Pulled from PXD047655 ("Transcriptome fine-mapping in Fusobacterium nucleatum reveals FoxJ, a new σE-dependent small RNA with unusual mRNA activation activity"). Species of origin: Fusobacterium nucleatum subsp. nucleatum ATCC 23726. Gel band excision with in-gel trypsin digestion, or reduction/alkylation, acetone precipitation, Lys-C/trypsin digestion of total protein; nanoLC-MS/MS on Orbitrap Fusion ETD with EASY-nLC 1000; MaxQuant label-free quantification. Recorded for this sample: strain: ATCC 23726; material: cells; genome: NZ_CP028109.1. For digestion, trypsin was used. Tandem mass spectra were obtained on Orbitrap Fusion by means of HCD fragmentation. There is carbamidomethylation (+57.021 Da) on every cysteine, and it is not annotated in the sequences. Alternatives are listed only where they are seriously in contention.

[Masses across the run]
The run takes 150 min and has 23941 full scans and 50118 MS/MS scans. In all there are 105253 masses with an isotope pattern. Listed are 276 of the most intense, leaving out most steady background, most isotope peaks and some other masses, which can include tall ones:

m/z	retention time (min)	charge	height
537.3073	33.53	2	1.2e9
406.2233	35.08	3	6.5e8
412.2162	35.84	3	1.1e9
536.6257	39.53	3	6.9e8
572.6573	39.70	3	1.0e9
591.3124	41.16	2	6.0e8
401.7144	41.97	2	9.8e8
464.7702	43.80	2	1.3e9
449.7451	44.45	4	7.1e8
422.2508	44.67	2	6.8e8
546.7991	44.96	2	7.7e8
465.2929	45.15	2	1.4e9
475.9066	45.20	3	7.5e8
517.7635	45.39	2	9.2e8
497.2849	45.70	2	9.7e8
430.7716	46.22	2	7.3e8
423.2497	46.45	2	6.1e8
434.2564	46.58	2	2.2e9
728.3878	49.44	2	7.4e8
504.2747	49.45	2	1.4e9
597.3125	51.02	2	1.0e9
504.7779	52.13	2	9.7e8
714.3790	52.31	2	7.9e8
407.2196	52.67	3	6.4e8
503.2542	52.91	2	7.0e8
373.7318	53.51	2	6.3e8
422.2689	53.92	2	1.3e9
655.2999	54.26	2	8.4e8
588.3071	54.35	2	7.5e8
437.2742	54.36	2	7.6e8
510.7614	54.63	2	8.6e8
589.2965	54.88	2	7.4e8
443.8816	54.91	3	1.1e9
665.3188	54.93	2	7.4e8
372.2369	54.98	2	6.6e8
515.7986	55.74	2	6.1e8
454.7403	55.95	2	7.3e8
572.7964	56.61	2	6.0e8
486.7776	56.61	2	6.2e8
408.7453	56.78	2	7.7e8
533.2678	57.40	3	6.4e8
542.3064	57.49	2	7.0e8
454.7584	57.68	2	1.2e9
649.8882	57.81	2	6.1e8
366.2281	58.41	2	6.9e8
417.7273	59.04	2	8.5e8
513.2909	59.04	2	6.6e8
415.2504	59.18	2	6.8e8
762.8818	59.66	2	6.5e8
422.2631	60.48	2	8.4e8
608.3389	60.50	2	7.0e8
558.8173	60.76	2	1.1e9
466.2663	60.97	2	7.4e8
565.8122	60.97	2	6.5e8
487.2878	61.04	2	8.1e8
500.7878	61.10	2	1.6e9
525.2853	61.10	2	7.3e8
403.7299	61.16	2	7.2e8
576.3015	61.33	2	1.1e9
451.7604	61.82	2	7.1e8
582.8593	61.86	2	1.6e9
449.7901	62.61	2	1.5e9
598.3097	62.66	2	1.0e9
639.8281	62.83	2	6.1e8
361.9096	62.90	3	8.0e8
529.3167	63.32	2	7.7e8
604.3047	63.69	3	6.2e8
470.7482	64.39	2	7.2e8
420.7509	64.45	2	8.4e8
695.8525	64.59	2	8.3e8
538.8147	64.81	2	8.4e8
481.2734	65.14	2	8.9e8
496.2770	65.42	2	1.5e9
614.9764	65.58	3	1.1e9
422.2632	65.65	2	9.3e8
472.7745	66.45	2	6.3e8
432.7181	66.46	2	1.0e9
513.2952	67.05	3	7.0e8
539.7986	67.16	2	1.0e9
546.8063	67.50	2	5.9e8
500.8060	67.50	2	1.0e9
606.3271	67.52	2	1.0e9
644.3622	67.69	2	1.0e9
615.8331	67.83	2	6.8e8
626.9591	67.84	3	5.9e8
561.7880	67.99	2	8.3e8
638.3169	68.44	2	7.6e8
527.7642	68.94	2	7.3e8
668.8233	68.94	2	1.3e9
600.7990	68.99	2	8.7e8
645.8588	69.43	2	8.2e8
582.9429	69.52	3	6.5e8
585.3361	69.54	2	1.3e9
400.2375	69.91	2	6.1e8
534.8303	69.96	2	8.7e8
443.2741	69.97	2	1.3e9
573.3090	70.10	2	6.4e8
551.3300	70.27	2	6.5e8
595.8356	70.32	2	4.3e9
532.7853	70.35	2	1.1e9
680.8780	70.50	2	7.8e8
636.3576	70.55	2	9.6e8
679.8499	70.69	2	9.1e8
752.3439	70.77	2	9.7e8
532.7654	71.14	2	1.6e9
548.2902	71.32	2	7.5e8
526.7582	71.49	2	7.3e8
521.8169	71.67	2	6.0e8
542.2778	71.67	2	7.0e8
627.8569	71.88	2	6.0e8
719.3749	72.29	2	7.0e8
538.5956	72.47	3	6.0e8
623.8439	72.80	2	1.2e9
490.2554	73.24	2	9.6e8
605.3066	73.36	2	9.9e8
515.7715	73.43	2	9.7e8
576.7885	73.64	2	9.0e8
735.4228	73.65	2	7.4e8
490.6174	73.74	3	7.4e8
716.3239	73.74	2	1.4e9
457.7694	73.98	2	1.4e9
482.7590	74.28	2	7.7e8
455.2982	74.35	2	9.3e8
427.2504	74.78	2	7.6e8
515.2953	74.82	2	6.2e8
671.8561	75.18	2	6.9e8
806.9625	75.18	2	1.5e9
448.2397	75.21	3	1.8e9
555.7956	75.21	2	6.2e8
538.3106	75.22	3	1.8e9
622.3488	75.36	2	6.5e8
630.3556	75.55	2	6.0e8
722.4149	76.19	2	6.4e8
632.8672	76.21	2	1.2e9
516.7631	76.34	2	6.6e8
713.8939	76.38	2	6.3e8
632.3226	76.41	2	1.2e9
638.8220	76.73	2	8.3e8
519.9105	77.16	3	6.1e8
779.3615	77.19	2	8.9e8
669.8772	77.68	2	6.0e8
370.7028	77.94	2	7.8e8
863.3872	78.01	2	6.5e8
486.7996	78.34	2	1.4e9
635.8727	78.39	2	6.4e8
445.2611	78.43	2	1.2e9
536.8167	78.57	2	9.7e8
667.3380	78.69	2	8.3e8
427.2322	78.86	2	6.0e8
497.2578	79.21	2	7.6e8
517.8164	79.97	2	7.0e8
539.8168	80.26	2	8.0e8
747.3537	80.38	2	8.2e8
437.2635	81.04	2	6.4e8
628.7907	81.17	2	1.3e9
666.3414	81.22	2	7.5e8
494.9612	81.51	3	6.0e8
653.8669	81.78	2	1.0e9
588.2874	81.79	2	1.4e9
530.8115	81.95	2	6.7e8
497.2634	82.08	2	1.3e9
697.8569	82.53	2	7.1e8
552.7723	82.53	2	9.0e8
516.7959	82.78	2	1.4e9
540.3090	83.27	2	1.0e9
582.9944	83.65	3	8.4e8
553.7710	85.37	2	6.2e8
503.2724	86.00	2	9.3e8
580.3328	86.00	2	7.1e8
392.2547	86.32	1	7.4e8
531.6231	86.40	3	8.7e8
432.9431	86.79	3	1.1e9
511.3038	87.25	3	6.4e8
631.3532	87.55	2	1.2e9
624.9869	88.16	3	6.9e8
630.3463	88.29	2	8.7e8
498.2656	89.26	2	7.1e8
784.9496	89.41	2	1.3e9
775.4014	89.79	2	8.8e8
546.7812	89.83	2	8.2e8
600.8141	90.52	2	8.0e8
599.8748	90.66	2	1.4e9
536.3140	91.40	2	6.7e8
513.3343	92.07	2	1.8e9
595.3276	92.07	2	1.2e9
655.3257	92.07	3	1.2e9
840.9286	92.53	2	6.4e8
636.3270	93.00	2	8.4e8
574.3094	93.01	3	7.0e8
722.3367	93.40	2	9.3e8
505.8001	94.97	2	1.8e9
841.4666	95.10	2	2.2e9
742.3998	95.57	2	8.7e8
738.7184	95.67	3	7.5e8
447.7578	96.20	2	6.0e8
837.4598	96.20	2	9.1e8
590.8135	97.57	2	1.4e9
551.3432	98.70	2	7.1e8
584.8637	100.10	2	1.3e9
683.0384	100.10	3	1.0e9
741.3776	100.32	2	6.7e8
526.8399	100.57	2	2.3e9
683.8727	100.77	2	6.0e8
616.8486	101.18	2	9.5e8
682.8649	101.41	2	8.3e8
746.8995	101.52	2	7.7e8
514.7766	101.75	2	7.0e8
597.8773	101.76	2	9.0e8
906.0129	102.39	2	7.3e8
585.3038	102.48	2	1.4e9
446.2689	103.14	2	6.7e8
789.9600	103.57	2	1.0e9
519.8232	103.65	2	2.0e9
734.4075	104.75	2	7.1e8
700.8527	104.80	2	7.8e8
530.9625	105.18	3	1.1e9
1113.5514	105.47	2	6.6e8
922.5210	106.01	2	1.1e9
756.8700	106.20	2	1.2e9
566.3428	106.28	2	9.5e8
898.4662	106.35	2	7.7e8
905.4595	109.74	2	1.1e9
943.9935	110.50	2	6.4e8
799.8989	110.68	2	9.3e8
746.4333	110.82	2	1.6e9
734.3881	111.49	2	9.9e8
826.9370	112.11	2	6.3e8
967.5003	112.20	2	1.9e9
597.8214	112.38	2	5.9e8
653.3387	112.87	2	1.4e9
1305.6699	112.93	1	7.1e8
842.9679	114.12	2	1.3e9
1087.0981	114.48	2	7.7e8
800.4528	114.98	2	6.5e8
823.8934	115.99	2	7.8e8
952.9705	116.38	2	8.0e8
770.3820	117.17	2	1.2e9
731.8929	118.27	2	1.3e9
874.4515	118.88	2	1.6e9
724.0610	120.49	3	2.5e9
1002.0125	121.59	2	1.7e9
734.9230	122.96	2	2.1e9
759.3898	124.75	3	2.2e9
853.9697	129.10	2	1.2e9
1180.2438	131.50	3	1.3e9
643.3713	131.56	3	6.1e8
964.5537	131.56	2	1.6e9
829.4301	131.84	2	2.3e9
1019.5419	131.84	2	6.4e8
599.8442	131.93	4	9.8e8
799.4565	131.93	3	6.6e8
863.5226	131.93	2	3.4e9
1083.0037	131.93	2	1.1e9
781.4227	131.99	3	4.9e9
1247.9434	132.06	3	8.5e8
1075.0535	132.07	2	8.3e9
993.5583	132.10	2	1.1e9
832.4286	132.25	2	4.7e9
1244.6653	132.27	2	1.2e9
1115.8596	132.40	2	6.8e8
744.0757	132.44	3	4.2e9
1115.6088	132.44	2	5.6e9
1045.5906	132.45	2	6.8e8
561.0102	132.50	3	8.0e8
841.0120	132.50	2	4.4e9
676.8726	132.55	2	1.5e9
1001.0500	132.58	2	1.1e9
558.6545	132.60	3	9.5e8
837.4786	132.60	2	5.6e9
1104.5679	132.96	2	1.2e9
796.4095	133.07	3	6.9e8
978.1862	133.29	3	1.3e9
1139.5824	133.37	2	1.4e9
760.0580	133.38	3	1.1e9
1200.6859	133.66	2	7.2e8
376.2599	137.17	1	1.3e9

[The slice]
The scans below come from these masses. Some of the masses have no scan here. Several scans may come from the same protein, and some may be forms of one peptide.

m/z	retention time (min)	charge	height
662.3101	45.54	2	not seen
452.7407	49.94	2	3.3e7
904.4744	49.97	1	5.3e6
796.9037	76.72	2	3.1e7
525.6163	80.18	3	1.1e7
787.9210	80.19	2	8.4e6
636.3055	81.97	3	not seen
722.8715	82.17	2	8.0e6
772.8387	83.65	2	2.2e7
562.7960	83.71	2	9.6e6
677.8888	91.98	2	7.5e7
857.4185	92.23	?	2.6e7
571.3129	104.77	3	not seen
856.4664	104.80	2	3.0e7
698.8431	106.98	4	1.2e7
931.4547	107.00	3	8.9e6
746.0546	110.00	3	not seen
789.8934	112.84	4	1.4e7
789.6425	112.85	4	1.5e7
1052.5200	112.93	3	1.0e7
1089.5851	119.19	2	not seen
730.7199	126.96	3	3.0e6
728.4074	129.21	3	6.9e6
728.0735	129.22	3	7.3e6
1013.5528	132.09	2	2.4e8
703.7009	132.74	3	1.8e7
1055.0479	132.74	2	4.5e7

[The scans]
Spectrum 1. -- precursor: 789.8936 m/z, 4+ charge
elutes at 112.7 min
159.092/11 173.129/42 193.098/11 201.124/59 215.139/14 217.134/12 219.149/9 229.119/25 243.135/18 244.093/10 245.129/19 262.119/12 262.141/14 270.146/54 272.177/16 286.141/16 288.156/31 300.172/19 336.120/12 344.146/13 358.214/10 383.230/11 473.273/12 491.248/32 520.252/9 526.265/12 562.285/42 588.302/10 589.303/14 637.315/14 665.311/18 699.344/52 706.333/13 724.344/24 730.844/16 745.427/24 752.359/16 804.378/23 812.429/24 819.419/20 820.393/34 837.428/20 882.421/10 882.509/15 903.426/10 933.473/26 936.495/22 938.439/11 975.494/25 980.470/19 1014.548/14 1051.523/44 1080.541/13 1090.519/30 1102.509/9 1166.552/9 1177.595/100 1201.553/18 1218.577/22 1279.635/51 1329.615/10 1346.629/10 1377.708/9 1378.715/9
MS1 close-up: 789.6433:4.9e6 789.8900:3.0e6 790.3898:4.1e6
Ion assignments: 201.12 = SI internal, 699.34 = y6+, 1279.64 = b11+, 1051.52 = b9+, 562.29 = y5+, 173.13 = SI-CO internal, 491.25 = y4+, 1090.52 = y9+, 229.12 = DL internal, 975.49 = y8+, 812.43 = y7+, 724.34 = b6+, 804.38 = y13++, 1218.58 = y10+, 936.50 = b8+, 837.43 = b7+, 819.42 = b7-H2O+, 300.17 = b2+, 1201.55 = y10-NH3+, 665.31 = y11-NH3++, 730.84 = y12++, 286.14 = DLG internal, 272.18 = a2+, 262.14 = y2+, 637.32 = b5+, 706.33 = b6-H2O+, 344.15 = DLD internal, 262.12 = FN internal, 526.27 = b9++, 159.09 = W immonium, 882.42 = y15++, 1329.62 = y11-NH3+, 244.09 = QD internal, 1346.63 = y11+
Suggested sequence: LWEAHSIVDLDLGVFNQQDYLHATQDK isolated at M+1
Reliability: high, 99%

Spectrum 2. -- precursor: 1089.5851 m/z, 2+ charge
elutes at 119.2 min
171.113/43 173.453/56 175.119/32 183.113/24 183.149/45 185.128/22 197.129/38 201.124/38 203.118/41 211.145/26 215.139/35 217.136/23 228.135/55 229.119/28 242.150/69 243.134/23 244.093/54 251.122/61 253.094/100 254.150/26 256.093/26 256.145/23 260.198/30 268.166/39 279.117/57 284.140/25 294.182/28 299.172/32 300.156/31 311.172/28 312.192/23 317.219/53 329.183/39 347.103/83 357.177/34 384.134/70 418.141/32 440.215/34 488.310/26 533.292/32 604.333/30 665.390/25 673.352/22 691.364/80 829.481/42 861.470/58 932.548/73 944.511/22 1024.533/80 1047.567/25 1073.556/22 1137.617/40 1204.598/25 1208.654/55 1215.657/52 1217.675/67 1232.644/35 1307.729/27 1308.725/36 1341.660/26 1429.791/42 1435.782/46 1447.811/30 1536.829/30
Ion assignments: 251.12 = a2+, 279.12 = b2+, 1215.66 = y12+, 829.48 = y8+, 1429.79 = y14+, 488.31 = y4+, 944.51 = y9+
Suggested sequence: FMLN(+0.98)GAITLGTLDGANVEIVK isolated at M+1
Reliability: fairly high, 85%
Competing matches: FMLNGAITLGTLDGANVEIVK isolated at M+2 (very low, 5%)

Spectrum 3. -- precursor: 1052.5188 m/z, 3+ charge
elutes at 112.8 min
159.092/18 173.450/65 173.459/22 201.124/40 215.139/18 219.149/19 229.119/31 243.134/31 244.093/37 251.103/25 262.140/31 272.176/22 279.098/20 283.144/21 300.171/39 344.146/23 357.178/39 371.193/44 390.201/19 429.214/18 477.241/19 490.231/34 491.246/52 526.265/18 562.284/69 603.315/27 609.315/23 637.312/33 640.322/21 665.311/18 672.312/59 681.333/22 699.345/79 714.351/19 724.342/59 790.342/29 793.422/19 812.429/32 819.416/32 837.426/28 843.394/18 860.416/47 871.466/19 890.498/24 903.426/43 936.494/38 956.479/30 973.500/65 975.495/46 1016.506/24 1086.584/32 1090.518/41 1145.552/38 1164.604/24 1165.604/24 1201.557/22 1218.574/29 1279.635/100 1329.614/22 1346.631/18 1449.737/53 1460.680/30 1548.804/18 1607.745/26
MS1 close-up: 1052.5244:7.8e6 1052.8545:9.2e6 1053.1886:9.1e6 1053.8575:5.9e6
Ion assignments: 1279.64 = b11+, 699.35 = y6+, 562.28 = y5+, 724.34 = b6+, 1449.74 = b13+, 491.25 = y4+, 975.50 = y8+, 1090.52 = y9+, 201.12 = SI internal, 300.17 = b2+, 936.49 = b8+, 244.09 = QD internal, 637.31 = b5+, 819.42 = b7-H2O+, 812.43 = y7+, 262.14 = y2+, 229.12 = DL internal, 1460.68 = y12+, 1218.57 = y10+, 837.43 = b7+, 1607.75 = y13+, 251.10 = DY-CO internal, 1165.60 = b10+ iso1, 1164.60 = b10+, 344.15 = DLD internal, 609.32 = a5+, 1329.61 = y11-NH3+, 272.18 = a2+, 681.33 = y6-H2O+, 1201.56 = y10-NH3+, 640.32 = b11++, 279.10 = DY internal, 390.20 = y3+, 665.31 = y11-NH3++, 1548.80 = b14+, 429.21 = b3+, 526.27 = b9++, 159.09 = W immonium, 1346.63 = y11+
Suggested sequence: LWEAHSIVDLDLGVFNQQDYLHATQDK
Reliability: high, 99%

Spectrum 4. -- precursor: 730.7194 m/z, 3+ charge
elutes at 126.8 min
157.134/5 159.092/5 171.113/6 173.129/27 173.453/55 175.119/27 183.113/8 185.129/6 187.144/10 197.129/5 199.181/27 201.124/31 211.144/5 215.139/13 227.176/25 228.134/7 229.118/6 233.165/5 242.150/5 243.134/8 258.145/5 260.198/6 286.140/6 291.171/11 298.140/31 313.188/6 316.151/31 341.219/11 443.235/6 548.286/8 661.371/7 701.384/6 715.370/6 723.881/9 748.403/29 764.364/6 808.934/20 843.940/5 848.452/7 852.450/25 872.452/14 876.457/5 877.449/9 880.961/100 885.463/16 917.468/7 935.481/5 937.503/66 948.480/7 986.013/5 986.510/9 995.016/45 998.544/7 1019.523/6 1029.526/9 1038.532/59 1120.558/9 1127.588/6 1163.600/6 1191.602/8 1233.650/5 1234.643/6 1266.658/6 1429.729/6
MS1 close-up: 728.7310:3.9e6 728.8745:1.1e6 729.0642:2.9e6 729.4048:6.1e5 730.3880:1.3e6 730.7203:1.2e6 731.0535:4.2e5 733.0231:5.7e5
Ion assignments: 880.96 = y15++, 937.50 = y16++, 1038.53 = y18++, 995.02 = y17++, 316.15 = b3+, 298.14 = b3-H2O+, 201.12 = b2+, 748.40 = y6+, 199.18 = LL-CO internal, 173.13 = a2+, 175.12 = y1+, 227.18 = LL internal, 852.45 = y14++, 808.93 = y13++, 885.46 = y7+, 872.45 = y15-NH3++, 215.14 = EI-CO internal, 1029.53 = y18-H2O++, 723.88 = y11++, 986.51 = y17-NH3++, 183.11 = b2-H2O+, 243.13 = EI internal, 548.29 = y4+, 1191.60 = b11+, 661.37 = y5+, 998.54 = y8+, 286.14 = DLG internal, 1429.73 = y11-NH3+, 229.12 = DL internal, 1127.59 = y9+, 715.37 = y11-NH3++, 171.11 = LG internal, 443.24 = y7++, 1163.60 = a11+, 1266.66 = y10-NH3+, 843.94 = y14-NH3++, 986.01 = y17-H2O++, 258.15 = LGS internal
Suggested sequence: LSDLGSGIYREIHSLLMER isolated at M+1
Reliability: high, 99%

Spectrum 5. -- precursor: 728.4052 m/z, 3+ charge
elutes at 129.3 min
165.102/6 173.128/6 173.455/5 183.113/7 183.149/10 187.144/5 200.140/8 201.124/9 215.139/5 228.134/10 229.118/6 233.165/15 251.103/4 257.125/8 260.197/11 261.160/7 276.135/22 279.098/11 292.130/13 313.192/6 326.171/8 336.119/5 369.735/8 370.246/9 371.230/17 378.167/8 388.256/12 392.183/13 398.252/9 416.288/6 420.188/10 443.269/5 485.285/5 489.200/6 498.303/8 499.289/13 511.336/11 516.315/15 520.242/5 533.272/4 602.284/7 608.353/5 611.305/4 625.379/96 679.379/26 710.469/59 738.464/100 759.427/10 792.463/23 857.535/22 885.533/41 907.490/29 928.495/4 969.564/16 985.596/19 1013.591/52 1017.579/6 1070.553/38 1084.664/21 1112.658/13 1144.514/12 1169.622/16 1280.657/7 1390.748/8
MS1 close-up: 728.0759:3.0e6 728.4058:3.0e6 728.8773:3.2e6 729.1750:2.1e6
Ion assignments: 738.46 = b6+, 625.38 = b5+, 710.47 = a6+, 1013.59 = b8+, 885.53 = b7+, 1070.55 = y8+, 907.49 = y7+, 679.38 = y5+, 792.46 = y6+, 857.54 = a7+, 276.14 = FQ internal, 1084.66 = a9+, 985.60 = a8+, 371.23 = y3-NH3+, 1169.62 = y9+, 233.17 = IF-CO internal, 516.32 = y4+, 392.18 = YDL internal, 499.29 = y4-NH3+, 1112.66 = b9+, 292.13 = YQ internal, 388.26 = y3+, 511.34 = b4+, 279.10 = YD internal, 260.20 = y2+, 228.13 = LN internal, 420.19 = YQQ internal, 398.25 = b3+, 370.25 = y3-H2O+, 201.12 = DL-CO internal, 200.14 = LN-CO internal, 378.17 = VYD internal, 1390.75 = b11+, 257.13 = QQ internal, 498.30 = y4-H2O+, 369.74 = b6++, 261.16 = IF internal, 1280.66 = y10-NH3+, 313.19 = b5++, 229.12 = DL internal, 443.27 = b7++, 520.24 = DLYQ internal, 608.35 = b5-NH3+, 251.10 = YD-CO internal, 533.27 = LYQQ internal
Suggested sequence: RQLLNIFQVYDLYQQLK isolated at M+1
Reliability: high, 99%

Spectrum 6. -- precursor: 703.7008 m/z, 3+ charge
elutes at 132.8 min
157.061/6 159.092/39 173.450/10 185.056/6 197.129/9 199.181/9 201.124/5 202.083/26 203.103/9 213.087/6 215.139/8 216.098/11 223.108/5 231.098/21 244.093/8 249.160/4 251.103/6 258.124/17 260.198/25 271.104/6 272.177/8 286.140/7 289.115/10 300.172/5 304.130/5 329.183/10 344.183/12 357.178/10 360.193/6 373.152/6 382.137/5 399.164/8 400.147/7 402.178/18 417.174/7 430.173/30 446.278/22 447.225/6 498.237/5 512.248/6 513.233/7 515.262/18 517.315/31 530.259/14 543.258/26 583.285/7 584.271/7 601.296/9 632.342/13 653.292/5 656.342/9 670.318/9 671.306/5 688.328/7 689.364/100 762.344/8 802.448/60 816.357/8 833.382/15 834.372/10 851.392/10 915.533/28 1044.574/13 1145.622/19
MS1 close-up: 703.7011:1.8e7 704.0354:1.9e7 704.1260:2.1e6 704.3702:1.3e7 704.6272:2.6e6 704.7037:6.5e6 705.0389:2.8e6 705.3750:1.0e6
Ion assignments: 689.36 = y6+, 802.45 = y7+, 159.09 = W immonium, 517.32 = y4+, 430.17 = GDAW internal, 915.53 = y8+, 202.08 = b2+, 260.20 = y2+, 446.28 = y3+, 231.10 = TE internal, 1145.62 = y10+, 258.12 = AW internal, 833.38 = b8-H2O+, 530.26 = b5+, 632.34 = y5+, 1044.57 = y9+, 344.18 = ITE internal, 216.10 = SQ internal, 357.18 = IGDA internal, 851.39 = b8+, 289.12 = b3+, 834.37 = b8-NH3+, 329.18 = SQL internal, 203.10 = TE-CO internal, 670.32 = b7-H2O+, 601.30 = b6+, 197.13 = IT-H2O internal, 272.18 = WI-CO internal, 215.14 = IT internal, 244.09 = GDA internal, 399.16 = b4-H2O+, 583.29 = b6-H2O+, 417.17 = b4+, 286.14 = IGD internal, 400.15 = b4-NH3+, 584.27 = b6-NH3+, 688.33 = b7+, 513.23 = b5-NH3+, 373.15 = DAW internal, 213.09 = TE-H2O internal, 185.06 = b2-NH3+, 271.10 = b3-H2O+, 512.25 = b5-H2O+, 251.10 = SY internal, 223.11 = SY-CO internal, 300.17 = WI internal, 671.31 = b7-NH3+
Suggested sequence: SNSQLASYITELIGDAWIK
Reliability: high, 99%

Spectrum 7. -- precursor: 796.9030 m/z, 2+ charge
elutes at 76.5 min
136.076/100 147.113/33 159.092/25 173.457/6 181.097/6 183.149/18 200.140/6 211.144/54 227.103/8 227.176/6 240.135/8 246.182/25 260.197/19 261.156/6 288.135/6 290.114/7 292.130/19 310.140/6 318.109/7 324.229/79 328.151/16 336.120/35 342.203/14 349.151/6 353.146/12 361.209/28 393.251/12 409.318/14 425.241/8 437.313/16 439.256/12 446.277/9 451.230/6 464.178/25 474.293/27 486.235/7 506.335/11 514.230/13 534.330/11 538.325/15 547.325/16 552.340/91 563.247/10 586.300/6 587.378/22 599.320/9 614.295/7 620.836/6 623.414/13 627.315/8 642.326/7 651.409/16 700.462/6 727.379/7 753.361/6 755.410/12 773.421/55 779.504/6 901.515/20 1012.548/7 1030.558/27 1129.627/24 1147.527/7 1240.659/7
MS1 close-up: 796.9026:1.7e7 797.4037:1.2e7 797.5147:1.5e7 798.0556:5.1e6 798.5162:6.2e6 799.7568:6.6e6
Ion assignments: 136.08 = Y immonium, 773.42 = y6+, 336.12 = b3+, 147.11 = y1+, 1030.56 = y8+, 464.18 = b4+, 159.09 = W immonium, 1129.63 = y9+, 901.52 = y7+, 260.20 = y2+, 328.15 = PET internal, 547.33 = y4+, 514.23 = PETW internal, 755.41 = y6-H2O+, 563.25 = b5+, 446.28 = y3+, 627.32 = PETWL internal, 1012.55 = y8-H2O+, 1147.53 = b10+, 1240.66 = y10-NH3+, 318.11 = b3-H2O+, 620.84 = y10-NH3++, 310.14 = PET-H2O internal, 349.15 = GYQ internal
Suggested sequence: DGYQVEKPETWLK
Reliability: high, 99%

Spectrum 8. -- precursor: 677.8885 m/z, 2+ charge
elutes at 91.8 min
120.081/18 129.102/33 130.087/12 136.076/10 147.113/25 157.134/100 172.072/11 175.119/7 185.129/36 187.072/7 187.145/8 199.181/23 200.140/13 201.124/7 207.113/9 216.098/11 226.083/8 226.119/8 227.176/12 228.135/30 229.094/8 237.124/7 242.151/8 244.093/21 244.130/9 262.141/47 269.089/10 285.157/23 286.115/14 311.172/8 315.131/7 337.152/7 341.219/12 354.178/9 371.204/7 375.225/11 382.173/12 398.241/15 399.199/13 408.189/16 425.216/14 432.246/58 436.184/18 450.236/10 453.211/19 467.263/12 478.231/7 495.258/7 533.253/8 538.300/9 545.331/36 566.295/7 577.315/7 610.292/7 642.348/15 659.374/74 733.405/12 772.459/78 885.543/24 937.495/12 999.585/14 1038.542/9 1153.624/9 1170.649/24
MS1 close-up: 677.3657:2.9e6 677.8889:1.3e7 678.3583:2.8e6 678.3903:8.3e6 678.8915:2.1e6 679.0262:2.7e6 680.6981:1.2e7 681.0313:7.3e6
Ion assignments: 157.13 = a2+, 772.46 = y7+, 659.37 = y6+, 432.25 = y4+, 262.14 = y2+, 545.33 = y5+, 185.13 = b2+, 129.10 = y1-H2O+, 228.14 = NL internal, 147.11 = y1+, 1170.65 = y11+, 885.54 = y8+, 199.18 = LI-CO internal, 285.16 = LGN internal, 453.21 = b5-NH3+, 398.24 = INLG internal, 642.35 = y6-NH3+, 286.12 = GNN internal, 999.59 = y9+, 399.20 = LGNN internal, 200.14 = NL-CO internal, 341.22 = NLI internal, 227.18 = LI internal, 130.09 = y1-NH3+, 172.07 = GN internal, 375.23 = y3+, 1153.62 = y11-NH3+, 244.13 = y2-H2O+, 229.09 = NN internal, 242.15 = b3+, 577.32 = y11-NH3++, 566.30 = b6-NH3+
Suggested sequence: ALGNNLINLGIDK
Reliability: high, 99%

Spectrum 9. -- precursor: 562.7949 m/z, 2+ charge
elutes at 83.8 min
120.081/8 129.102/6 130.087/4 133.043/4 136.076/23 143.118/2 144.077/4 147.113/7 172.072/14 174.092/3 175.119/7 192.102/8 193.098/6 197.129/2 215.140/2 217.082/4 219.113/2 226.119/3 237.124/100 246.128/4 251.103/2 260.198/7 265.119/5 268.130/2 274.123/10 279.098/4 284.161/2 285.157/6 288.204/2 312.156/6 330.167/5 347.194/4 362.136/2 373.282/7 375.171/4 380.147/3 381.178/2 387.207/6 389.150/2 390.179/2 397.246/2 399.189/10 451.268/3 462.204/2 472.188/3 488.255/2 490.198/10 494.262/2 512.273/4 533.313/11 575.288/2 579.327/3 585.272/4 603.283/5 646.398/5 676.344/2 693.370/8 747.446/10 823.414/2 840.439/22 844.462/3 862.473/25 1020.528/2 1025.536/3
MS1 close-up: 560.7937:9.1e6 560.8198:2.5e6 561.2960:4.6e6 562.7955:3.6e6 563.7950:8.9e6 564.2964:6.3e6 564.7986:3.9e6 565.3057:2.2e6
Ion assignments: 136.08 = Y immonium, 840.44 = y6+, 172.07 = b2+, 693.37 = y5+, 120.08 = F immonium, 175.12 = y1+, 285.16 = b3+, 144.08 = a2+, 579.33 = y4+, 451.27 = y3+, 268.13 = b3-NH3+, 288.20 = y2+, 390.18 = FNQ internal, 823.41 = y6-NH3+, 676.34 = y5-NH3+
Suggested sequence: NGIFNQYLR
Reliability: high, 99%

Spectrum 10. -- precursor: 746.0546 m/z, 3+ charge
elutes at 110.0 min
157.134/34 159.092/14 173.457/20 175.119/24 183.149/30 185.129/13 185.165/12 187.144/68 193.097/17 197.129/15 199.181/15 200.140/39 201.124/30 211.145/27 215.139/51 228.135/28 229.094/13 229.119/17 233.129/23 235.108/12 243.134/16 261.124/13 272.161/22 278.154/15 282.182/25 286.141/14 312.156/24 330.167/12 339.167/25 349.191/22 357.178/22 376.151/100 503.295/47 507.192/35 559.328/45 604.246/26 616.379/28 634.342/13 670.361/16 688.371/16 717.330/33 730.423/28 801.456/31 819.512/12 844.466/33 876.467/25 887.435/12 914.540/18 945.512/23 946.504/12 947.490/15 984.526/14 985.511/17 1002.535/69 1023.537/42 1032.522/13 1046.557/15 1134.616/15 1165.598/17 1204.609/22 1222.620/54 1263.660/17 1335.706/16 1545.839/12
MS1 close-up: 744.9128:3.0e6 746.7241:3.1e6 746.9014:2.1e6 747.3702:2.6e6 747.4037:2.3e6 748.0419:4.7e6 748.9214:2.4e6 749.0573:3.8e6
Ion assignments: 376.15 = PYD internal, 1002.54 = y9+, 1222.62 = y11+, 503.30 = y4+, 507.19 = PYDM internal, 157.13 = a2+, 717.33 = PYDMPI internal, 844.47 = y7+, 730.42 = y6+, 616.38 = y5+, 604.25 = PYDMP internal, 282.18 = b3+, 175.12 = y1+, 945.51 = y8+, 1204.61 = y11-H2O+, 1165.60 = y10+, 985.51 = y9-NH3+, 1335.71 = y12+, 984.53 = y9-H2O+, 185.13 = b2+, 1545.84 = y14+
Suggested sequence: ALPYDMPIIGYGTNNINTLR
Reliability: high, 99%

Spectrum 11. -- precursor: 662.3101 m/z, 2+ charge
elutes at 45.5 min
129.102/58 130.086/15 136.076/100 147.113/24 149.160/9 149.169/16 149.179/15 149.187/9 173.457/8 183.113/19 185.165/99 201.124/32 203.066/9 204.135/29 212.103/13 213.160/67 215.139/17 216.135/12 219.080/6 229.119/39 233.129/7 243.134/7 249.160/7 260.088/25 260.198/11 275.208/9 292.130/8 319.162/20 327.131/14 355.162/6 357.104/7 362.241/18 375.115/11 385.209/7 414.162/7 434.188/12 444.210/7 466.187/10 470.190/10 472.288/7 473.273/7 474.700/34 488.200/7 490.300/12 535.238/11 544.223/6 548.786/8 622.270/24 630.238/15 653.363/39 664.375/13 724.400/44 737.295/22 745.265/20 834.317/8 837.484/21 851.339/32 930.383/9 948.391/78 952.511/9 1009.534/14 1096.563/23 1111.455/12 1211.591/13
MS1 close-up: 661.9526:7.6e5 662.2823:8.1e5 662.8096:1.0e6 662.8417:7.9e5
Ion assignments: 136.08 = Y immonium, 185.17 = a2+, 948.39 = y9+, 213.16 = b2+, 129.10 = y1-H2O+, 474.70 = y9++, 851.34 = y8+, 204.14 = y2+, 147.11 = y1+, 622.27 = y6+, 737.30 = y7+, 319.16 = y3+, 130.09 = y1-NH3+, 630.24 = PNDSTD internal, 327.13 = PND internal, 212.10 = PN internal, 434.19 = y4+, 1111.46 = y10+, 535.24 = y5+, 466.19 = y9-NH3++, 930.38 = y9-H2O+, 203.07 = DS internal, 834.32 = y8-NH3+, 414.16 = PNDS internal, 473.27 = b4+
Suggested sequence: VLYPNDSTDDGK
Reliability: high, 99%

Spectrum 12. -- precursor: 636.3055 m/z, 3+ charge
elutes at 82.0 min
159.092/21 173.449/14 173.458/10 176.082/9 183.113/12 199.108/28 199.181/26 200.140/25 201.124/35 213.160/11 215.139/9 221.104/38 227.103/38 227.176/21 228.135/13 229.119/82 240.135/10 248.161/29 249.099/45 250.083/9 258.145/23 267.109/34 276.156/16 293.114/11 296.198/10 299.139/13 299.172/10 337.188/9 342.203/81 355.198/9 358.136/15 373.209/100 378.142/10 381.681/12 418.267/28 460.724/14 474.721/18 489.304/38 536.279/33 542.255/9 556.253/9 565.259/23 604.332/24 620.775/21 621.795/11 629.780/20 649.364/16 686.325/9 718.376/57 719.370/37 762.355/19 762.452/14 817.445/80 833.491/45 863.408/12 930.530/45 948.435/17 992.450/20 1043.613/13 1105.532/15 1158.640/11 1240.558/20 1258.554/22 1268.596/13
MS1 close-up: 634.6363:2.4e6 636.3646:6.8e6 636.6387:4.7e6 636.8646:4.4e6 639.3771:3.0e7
Ion assignments: 373.21 = y3+, 249.10 = b2-H2O+, 267.11 = b2+, 536.28 = y4+, 258.15 = y2-H2O+, 565.26 = b8++, 1258.55 = b9+, 620.78 = b9-H2O++, 159.09 = W immonium, 629.78 = b9++, 1240.56 = b9-H2O+, 762.36 = b6-H2O+, 474.72 = b7-H2O++, 948.44 = b7-H2O+, 276.16 = y2+, 649.36 = y5+, 381.68 = b6-H2O++, 621.80 = y9++, 378.14 = b3-H2O+, 355.20 = y3-H2O+, 556.25 = b8-H2O++, 686.33 = b10++
Suggested sequence: EHELRDWYELYPEK
Reliability: high, 99%

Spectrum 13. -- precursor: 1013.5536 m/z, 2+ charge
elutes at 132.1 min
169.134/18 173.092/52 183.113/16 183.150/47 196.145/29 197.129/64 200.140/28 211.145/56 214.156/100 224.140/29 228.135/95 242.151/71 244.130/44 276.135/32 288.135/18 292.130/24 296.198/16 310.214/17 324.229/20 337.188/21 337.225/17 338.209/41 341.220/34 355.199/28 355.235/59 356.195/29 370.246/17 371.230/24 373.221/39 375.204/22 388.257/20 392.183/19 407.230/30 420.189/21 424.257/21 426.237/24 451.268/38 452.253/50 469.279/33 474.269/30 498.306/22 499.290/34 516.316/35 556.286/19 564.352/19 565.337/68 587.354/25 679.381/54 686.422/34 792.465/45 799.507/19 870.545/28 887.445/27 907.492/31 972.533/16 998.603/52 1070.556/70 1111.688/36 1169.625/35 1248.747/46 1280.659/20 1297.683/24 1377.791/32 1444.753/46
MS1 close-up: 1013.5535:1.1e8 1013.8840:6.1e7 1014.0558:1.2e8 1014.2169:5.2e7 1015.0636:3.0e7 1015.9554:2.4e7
Ion assignments: 214.16 = a2+, 228.14 = LN internal, 242.15 = b2+, 1070.56 = y8+, 565.34 = b5-NH3+, 355.24 = b3+, 679.38 = y5+, 452.25 = b4-NH3+, 1444.75 = y11+, 792.47 = y6+, 338.21 = b3-NH3+, 451.27 = b4-H2O+, 1169.63 = y9+, 516.32 = y4+, 499.29 = y4-NH3+, 341.22 = LLN internal, 469.28 = b4+, 276.14 = FQ internal, 907.49 = y7+, 224.14 = b2-H2O+, 200.14 = LN-CO internal, 292.13 = YQ internal, 371.23 = y3-NH3+, 1297.68 = y10+, 375.20 = NIF internal, 498.31 = y4-H2O+, 420.19 = YQQ internal, 1280.66 = y10-NH3+, 388.26 = y3+, 392.18 = YDL internal, 564.35 = b5-H2O+, 337.23 = b3-H2O+, 370.25 = y3-H2O+
Suggested sequence: QLLNIFQVYDLYQQLK
Reliability: high, 99%

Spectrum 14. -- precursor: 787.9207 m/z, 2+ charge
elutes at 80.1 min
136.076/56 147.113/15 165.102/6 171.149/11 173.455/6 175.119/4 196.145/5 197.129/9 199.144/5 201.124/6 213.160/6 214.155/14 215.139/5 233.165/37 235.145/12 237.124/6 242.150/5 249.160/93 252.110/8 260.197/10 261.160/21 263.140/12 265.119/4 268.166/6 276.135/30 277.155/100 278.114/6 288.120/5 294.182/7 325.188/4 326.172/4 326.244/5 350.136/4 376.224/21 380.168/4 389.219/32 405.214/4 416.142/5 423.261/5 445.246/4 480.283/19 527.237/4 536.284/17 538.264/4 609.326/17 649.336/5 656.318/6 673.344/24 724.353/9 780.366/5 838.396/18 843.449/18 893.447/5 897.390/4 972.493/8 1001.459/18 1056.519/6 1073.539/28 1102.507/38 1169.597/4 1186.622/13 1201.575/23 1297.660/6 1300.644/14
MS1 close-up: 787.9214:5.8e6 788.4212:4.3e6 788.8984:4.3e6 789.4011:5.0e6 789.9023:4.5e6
Ion assignments: 277.16 = y2-NH3+, 233.17 = a2+, 389.22 = b3+, 1073.54 = y9+, 673.34 = y5+, 261.16 = b2+, 843.45 = y7+, 536.28 = y4+, 147.11 = y1+, 1186.62 = y10+, 972.49 = y8+, 294.18 = y2+, 1056.52 = y9-NH3+, 656.32 = y5-NH3+, 1297.66 = y11-NH3+, 649.34 = y11-NH3++, 288.12 = TEG internal, 380.17 = HNQ internal, 405.21 = y3-NH3+, 527.24 = HNQF internal, 1169.60 = y10-NH3+
Suggested sequence: IFQITEGIHNQFK
Reliability: high, 99%
Likely co-fragmented peptide: IYVVTYNDEGYIK [z=2] - 260.20 = y2+, 376.22 = b3+, 423.26 = y3+, 480.28 = y4+, 609.33 = y5+, 724.35 = y6+, 838.40 = y7+, 1001.46 = y8+, 1102.51 = y9+, 1201.58 = y10+, 1300.64 = y11+

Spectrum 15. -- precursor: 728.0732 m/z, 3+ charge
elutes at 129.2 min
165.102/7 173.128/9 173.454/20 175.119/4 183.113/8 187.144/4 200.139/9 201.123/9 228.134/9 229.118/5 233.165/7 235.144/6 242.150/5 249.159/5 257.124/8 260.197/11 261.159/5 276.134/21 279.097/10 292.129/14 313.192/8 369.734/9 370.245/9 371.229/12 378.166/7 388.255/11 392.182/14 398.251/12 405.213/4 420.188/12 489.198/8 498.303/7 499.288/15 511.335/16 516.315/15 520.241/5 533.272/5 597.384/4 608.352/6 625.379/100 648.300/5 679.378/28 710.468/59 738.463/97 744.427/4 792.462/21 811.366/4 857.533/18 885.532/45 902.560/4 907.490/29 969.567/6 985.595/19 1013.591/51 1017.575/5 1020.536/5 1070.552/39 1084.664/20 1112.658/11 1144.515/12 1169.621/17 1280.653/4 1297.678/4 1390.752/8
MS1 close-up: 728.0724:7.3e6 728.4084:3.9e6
Against scan 13, the neutral mass is about 156.11 Da heavier. The peaks in common include scan 13's y3+, y4+, y5+, y6+, y7+, y8+, y9+ and y10+. Moved by the same mass: scan 13's b2+ to 398.25 (b3+ here), b3+ to 511.34 (b4+ here), b4+ to 625.38 (b5+ here).
Ion assignments: 625.38 = b5+, 738.46 = b6+, 710.47 = a6+, 1013.59 = b8+, 885.53 = b7+, 1070.55 = y8+, 907.49 = y7+, 679.38 = y5+, 792.46 = y6+, 276.13 = FQ internal, 1084.66 = a9+, 985.60 = a8+, 857.53 = a7+, 1169.62 = y9+, 511.34 = b4+, 516.32 = y4+, 499.29 = y4-NH3+, 292.13 = YQ internal, 392.18 = YDL internal, 398.25 = b3+, 420.19 = YQQ internal, 371.23 = y3-NH3+, 260.20 = y2+, 388.26 = y3+, 1112.66 = b9+, 279.10 = YD internal, 201.12 = DL-CO internal, 369.73 = b6++, 228.13 = LN internal, 370.25 = y3-H2O+, 200.14 = LN-CO internal, 313.19 = b5++, 1390.75 = b11+, 257.12 = QQ internal, 378.17 = VYD internal, 233.17 = IF-CO internal, 498.30 = y4-H2O+, 608.35 = b5-NH3+, 229.12 = DL internal, 261.16 = IF internal, 520.24 = DLYQ internal, 533.27 = LYQQ internal, 242.15 = QL internal, 597.38 = a5+, 1280.65 = y10-NH3+, 405.21 = LYQ internal, 1297.68 = y10+
Suggested sequence: RQLLNIFQVYDLYQQLK
Reliability: high, 99%

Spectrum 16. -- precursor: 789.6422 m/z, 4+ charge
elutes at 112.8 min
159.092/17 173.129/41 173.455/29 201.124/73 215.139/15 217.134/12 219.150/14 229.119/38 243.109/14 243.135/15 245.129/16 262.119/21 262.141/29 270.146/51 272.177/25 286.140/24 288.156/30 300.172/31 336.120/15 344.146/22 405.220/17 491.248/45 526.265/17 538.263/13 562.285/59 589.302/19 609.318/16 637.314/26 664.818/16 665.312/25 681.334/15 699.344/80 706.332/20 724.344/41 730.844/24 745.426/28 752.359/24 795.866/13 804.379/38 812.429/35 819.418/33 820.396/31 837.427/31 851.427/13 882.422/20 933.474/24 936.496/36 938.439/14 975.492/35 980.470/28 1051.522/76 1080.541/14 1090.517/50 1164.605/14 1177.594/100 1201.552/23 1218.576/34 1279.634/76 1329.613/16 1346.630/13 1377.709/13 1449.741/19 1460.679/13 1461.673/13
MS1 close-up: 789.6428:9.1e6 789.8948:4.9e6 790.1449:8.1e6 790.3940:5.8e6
The same neutral mass as scan 3, at another charge and at about the same time. The peaks in common include scan 3's y5+, y6+, y7+, y8+, y9+, y10+, y11+ and y12+.
Ion assignments: 699.34 = y6+, 1279.63 = b11+, 1051.52 = b9+, 201.12 = SI internal, 562.29 = y5+, 1090.52 = y9+, 491.25 = y4+, 173.13 = SI-CO internal, 724.34 = b6+, 229.12 = DL internal, 804.38 = y13++, 936.50 = b8+, 812.43 = y7+, 975.49 = y8+, 1218.58 = y10+, 819.42 = b7-H2O+, 300.17 = b2+, 837.43 = b7+, 262.14 = y2+, 637.31 = b5+, 272.18 = a2+, 665.31 = y11-NH3++, 730.84 = y12++, 286.14 = DLG internal, 1201.55 = y10-NH3+, 344.15 = DLD internal, 262.12 = FN internal, 882.42 = y15++, 706.33 = b6-H2O+, 1449.74 = b13+, 526.27 = b9++, 159.09 = W immonium, 664.82 = y11-H2O++, 609.32 = a5+, 1329.61 = y11-NH3+, 681.33 = y6-H2O+, 1164.61 = b10+, 243.11 = NQ internal, 1461.67 = y12+ iso1, 795.87 = y13-NH3++, 1460.68 = y12+, 1346.63 = y11+
Suggested sequence: LWEAHSIVDLDLGVFNQQDYLHATQDK
Reliability: high, 99%

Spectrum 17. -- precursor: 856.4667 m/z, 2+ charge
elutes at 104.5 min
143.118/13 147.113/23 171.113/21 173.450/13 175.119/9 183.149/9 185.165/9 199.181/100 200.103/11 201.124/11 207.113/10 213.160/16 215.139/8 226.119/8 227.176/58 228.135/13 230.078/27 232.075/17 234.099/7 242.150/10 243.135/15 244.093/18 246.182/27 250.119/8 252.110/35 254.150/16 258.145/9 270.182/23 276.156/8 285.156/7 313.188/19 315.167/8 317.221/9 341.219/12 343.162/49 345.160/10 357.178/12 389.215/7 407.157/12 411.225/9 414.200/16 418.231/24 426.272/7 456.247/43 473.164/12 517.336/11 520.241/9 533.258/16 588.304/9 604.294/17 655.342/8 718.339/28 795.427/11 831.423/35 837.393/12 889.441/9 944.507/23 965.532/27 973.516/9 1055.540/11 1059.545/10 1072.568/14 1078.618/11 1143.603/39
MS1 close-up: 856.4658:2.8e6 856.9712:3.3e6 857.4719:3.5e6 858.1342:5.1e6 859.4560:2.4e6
Ion assignments: 199.18 = a2+, 227.18 = b2+, 343.16 = IND internal, 456.25 = b4+, 1143.60 = y11+, 831.42 = y8+, 718.34 = y7+, 246.18 = y2+, 230.08 = ND internal, 418.23 = y4+, 944.51 = y9+, 147.11 = y1+, 313.19 = IAQ internal, 244.09 = ADG internal, 604.29 = y6+, 414.20 = NDIA internal, 533.26 = y5+, 1072.57 = y10+, 228.14 = IN internal, 341.22 = b3+, 200.10 = AQ internal, 1055.54 = y10-NH3+, 242.15 = QI internal, 426.27 = IAQI internal
Suggested sequence: LINDIAQIINADGDVK
Reliability: high, 99%
Likely co-fragmented peptide: ILENYIGIYDATVVK [z=2] - 517.34 = y5+, 795.43 = y7+, 965.53 = y9+, 1078.62 = y10+

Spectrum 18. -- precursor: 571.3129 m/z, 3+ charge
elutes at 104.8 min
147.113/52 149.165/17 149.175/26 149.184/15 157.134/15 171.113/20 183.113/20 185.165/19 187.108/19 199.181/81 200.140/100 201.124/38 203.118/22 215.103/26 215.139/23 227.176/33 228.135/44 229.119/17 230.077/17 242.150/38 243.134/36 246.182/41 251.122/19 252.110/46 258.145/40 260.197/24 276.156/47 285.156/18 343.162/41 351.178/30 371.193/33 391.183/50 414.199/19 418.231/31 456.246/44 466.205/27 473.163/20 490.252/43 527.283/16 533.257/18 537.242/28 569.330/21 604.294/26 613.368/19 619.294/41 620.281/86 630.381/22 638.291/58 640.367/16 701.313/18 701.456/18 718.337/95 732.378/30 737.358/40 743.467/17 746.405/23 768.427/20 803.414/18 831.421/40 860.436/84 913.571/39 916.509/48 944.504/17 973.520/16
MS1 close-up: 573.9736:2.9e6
Same neutral mass as scan 17, at another charge and at about the same time. Shared peaks include scan 17's y1+, y2+, y4+, y5+, y6+, y7+, y8+ and y9+.
Ion assignments: 718.34 = y7+, 199.18 = a2+, 147.11 = y1+, 456.25 = b4+, 343.16 = IND internal, 246.18 = y2+, 831.42 = y8+, 227.18 = b2+, 418.23 = y4+, 604.29 = y6+, 569.33 = b5+, 768.43 = b7+, 414.20 = NDIA internal, 533.26 = y5+, 701.31 = y7-NH3+, 944.50 = y9+, 640.37 = b6+
Suggested sequence: LINDIAQIINADGDVK
Reliability: high, 99%

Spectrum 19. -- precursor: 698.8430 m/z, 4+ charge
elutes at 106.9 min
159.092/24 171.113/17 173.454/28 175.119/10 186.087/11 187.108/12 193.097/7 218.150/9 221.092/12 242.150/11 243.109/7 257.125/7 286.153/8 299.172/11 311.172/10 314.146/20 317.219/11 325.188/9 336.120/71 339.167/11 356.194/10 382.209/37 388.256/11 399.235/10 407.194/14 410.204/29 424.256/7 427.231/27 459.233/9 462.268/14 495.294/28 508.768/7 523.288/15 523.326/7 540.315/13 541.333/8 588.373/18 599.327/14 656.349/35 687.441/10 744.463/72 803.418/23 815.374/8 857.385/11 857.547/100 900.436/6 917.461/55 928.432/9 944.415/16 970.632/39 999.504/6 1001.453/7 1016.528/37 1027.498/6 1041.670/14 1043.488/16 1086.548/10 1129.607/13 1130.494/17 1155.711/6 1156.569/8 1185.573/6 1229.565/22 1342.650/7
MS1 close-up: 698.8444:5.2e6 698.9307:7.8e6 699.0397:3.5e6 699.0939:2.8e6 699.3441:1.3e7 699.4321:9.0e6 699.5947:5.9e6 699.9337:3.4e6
Ion assignments: 336.12 = b3+, 917.46 = y8+, 1016.53 = y9+, 656.35 = y6+, 159.09 = W immonium, 803.42 = y7+, 462.27 = y4+, 599.33 = y5+, 1129.61 = y10+, 221.09 = b2+, 175.12 = y1+, 1086.55 = y19++, 459.23 = y8++, 193.10 = a2+, 508.77 = y9++, 900.44 = y8-NH3+, 999.50 = y9-NH3+
Suggested sequence: YGDVWSVMRPEDEVIVNFGHTSVR
Reliability: fairly high, 90%
Likely co-fragmented peptide: LGANAILGVSLAVAK [z=2] - 171.11 = b2+, 218.15 = y2+, 242.15 = b3+, 317.22 = y3+, 356.19 = b4+, 388.26 = y4+, 427.23 = b5+, 540.32 = b6+, 588.37 = y6+, 687.44 = y7+, 744.46 = y8+, 857.55 = y9+, 970.63 = y10+, 1041.67 = y11+, 1155.71 = y12+

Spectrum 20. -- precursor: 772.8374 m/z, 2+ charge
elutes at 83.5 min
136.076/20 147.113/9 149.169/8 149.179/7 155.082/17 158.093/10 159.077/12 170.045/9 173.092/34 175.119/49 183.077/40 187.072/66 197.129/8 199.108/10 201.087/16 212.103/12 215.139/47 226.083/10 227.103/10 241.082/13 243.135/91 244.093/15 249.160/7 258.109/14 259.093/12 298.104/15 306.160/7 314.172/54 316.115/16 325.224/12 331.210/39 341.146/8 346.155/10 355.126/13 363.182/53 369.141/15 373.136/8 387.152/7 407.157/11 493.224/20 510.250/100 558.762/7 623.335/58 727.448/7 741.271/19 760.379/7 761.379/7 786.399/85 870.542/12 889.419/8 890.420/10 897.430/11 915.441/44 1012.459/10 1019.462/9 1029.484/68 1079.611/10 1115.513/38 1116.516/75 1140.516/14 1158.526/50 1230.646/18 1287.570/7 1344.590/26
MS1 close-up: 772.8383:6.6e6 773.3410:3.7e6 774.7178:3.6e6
Ion assignments: 510.25 = y4+, 786.40 = y6+, 1029.48 = y8+, 187.07 = GE internal, 623.34 = y5+, 363.18 = y3+, 1158.53 = y9+, 175.12 = y1+, 915.44 = y7+, 183.08 = b2-H2O+, 173.09 = a2+, 1344.59 = y11+, 136.08 = Y immonium, 493.22 = y4-NH3+, 741.27 = b7-H2O+, 316.12 = GEE internal, 201.09 = b2+, 298.10 = GEE-H2O internal, 244.09 = EN internal, 369.14 = b4-H2O+, 1140.52 = y9-H2O+, 258.11 = b3+, 241.08 = EE-H2O internal, 355.13 = EEN-H2O internal, 159.08 = GE-CO internal, 259.09 = EE internal, 897.43 = y7-H2O+, 407.16 = NEY internal, 226.08 = EN-H2O internal, 158.09 = y1-NH3+, 1012.46 = y8-NH3+, 346.16 = y3-NH3+, 373.14 = EEN internal, 306.16 = y2+, 387.15 = b4+, 1287.57 = y10+
Suggested sequence: EAGEENEYIFGMR
Reliability: high, 99%

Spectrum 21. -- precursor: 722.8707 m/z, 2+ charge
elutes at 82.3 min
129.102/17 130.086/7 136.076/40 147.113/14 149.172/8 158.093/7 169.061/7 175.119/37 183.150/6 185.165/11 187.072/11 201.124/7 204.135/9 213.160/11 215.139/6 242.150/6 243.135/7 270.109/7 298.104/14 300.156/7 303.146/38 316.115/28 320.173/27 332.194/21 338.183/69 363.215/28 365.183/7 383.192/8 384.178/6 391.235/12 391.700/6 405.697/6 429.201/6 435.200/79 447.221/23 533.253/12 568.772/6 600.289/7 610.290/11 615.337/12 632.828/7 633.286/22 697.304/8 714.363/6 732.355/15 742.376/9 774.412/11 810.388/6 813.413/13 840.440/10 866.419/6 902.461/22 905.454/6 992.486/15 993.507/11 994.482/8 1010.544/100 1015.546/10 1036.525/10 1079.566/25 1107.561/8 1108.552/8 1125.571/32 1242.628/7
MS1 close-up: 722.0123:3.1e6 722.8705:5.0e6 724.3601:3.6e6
Ion assignments: 1010.54 = y8+, 435.20 = b3+, 136.08 = Y immonium, 303.15 = b2-NH3+, 175.12 = y1+, 1125.57 = y9+, 320.17 = b2+, 840.44 = y6+, 994.48 = b8+, 1108.55 = y9-NH3+, 158.09 = y1-NH3+, 632.83 = y10-NH3++, 866.42 = b7+, 714.36 = p-NH3++
Suggested sequence: YRN(+0.98)GIFNQYLR
Reliability: high, 98%

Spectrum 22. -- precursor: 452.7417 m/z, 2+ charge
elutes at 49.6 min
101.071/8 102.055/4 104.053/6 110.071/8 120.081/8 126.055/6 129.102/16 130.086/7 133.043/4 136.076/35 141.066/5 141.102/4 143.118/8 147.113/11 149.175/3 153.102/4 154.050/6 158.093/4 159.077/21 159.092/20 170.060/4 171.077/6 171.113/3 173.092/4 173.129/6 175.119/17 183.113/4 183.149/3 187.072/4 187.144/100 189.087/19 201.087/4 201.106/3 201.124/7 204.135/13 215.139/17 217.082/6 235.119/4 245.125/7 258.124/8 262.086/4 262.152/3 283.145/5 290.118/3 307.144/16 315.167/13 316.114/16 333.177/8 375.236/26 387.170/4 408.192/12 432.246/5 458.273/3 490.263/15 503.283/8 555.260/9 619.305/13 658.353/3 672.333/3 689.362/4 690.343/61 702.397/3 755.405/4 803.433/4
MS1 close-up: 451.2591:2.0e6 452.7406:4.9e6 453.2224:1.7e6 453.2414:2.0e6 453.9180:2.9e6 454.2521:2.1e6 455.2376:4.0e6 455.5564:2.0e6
Ion assignments: 187.14 = a2+, 690.34 = y6+, 375.24 = y3+, 175.12 = y1+, 215.14 = b2+, 316.11 = AED internal, 490.26 = y4+, 619.31 = y5+, 245.13 = y2-NH3+, 201.12 = IS internal, 173.13 = IS-CO internal, 201.09 = AE internal, 803.43 = y7+, 102.06 = E immonium, 183.11 = IS-H2O internal, 173.09 = AE-CO internal, 158.09 = y1-NH3+, 672.33 = y6-H2O+, 262.15 = y2+
Suggested sequence: TLAEDISR
Reliability: high, 99%
Likely co-fragmented peptide: SEWAVEGK [z=2] - 147.11 = y1+, 204.14 = y2+, 217.08 = b2+, 333.18 = y3+, 432.25 = y4+, 503.28 = y5+, 689.36 = y6+

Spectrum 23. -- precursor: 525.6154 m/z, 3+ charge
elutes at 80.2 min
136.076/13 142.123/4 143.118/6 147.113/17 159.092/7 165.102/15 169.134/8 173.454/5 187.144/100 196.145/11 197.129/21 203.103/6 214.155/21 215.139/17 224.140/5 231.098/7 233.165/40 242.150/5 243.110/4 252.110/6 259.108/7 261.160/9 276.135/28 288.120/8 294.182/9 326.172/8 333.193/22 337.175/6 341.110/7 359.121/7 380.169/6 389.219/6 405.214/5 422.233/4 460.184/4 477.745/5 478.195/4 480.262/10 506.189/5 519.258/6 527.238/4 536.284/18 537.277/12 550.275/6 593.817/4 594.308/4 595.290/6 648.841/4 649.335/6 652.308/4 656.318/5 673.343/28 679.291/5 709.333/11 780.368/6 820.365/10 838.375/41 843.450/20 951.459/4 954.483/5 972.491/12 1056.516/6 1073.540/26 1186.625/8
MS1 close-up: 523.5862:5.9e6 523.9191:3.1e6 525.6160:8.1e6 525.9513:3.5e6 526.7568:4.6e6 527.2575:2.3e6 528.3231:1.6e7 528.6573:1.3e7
The same neutral mass as scan 14, in a different charge state and at about the same time. Recurring here: that scan's y1+, y2+, y4+, y5+, y7+, y8+, y9+ and y10+.
Ion assignments: 233.17 = a2+, 673.34 = y5+, 1073.54 = y9+, 843.45 = y7+, 536.28 = y4+, 147.11 = y1+, 537.28 = y9++, 972.49 = y8+, 294.18 = y2+, 261.16 = b2+, 1186.63 = y10+, 288.12 = TEG internal, 649.34 = y11-NH3++, 519.26 = y4-NH3+, 1056.52 = y9-NH3+, 380.17 = HNQ internal, 337.18 = y5++, 389.22 = b3+, 656.32 = y5-NH3+, 477.75 = y8-H2O++, 954.48 = y8-H2O+, 405.21 = y3-NH3+, 648.84 = y11-H2O++, 527.24 = HNQF internal, 593.82 = y10++
Suggested sequence: IFQITEGIHNQFK
Reliability: high, 99%

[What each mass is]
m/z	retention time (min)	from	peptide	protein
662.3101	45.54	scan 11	VLYPNDSTDDGK	glgP
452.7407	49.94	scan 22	TLAEDISR	glgP
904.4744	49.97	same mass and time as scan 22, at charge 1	TLAEDISR	glgP
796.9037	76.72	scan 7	DGYQVEKPETWLK	glgP
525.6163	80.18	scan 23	IFQITEGIHNQFK	glgP
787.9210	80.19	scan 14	IFQITEGIHNQFK	glgP
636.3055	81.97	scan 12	EHELRDWYELYPEK	glgP
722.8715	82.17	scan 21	YRN(+0.98)GIFNQYLR	glgP
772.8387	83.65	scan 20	EAGEENEYIFGMR	glgP
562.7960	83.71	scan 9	NGIFNQYLR	glgP
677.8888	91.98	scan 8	ALGNNLINLGIDK	glgP
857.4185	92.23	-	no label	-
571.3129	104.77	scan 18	LINDIAQIINADGDVK	glgP
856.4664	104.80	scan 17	LINDIAQIINADGDVK	glgP
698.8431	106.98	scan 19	YGDVWSVMRPEDEVIVNFGHTSVR	glgP
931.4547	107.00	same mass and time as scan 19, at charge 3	YGDVWSVMRPEDEVIVNFGHTSVR	glgP
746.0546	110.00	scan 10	ALPYDMPIIGYGTNNINTLR	glgP
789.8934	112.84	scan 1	LWEAHSIVDLDLGVFNQQDYLHATQDK isolated at M+1	glgP
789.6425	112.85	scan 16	LWEAHSIVDLDLGVFNQQDYLHATQDK	glgP
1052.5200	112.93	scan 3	LWEAHSIVDLDLGVFNQQDYLHATQDK	glgP
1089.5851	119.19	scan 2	FMLN(+0.98)GAITLGTLDGANVEIVK isolated at M+1	glgP
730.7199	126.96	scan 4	LSDLGSGIYREIHSLLMER isolated at M+1	glgP
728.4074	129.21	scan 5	RQLLNIFQVYDLYQQLK isolated at M+1	glgP
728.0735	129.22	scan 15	RQLLNIFQVYDLYQQLK	glgP
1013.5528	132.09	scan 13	QLLNIFQVYDLYQQLK	glgP
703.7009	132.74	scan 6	SNSQLASYITELIGDAWIK	glgP
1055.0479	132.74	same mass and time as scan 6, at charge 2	SNSQLASYITELIGDAWIK	glgP

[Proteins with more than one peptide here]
- Scans 1, 2, 3, 4, 5, 6, 7, 8, 9, 10, 11, 12, 13, 14, 15, 16, 17, 18, 19, 20, 21, 22 and 23: 18 peptides of Alpha-1,4 glucan phosphorylase (glgP, D5RDL7). These scans cover residues 98-110, 165-279, 382-394, 445-458, 475-493, 555-571, 602-617, 661-694 and 730-748 of its 814 residues.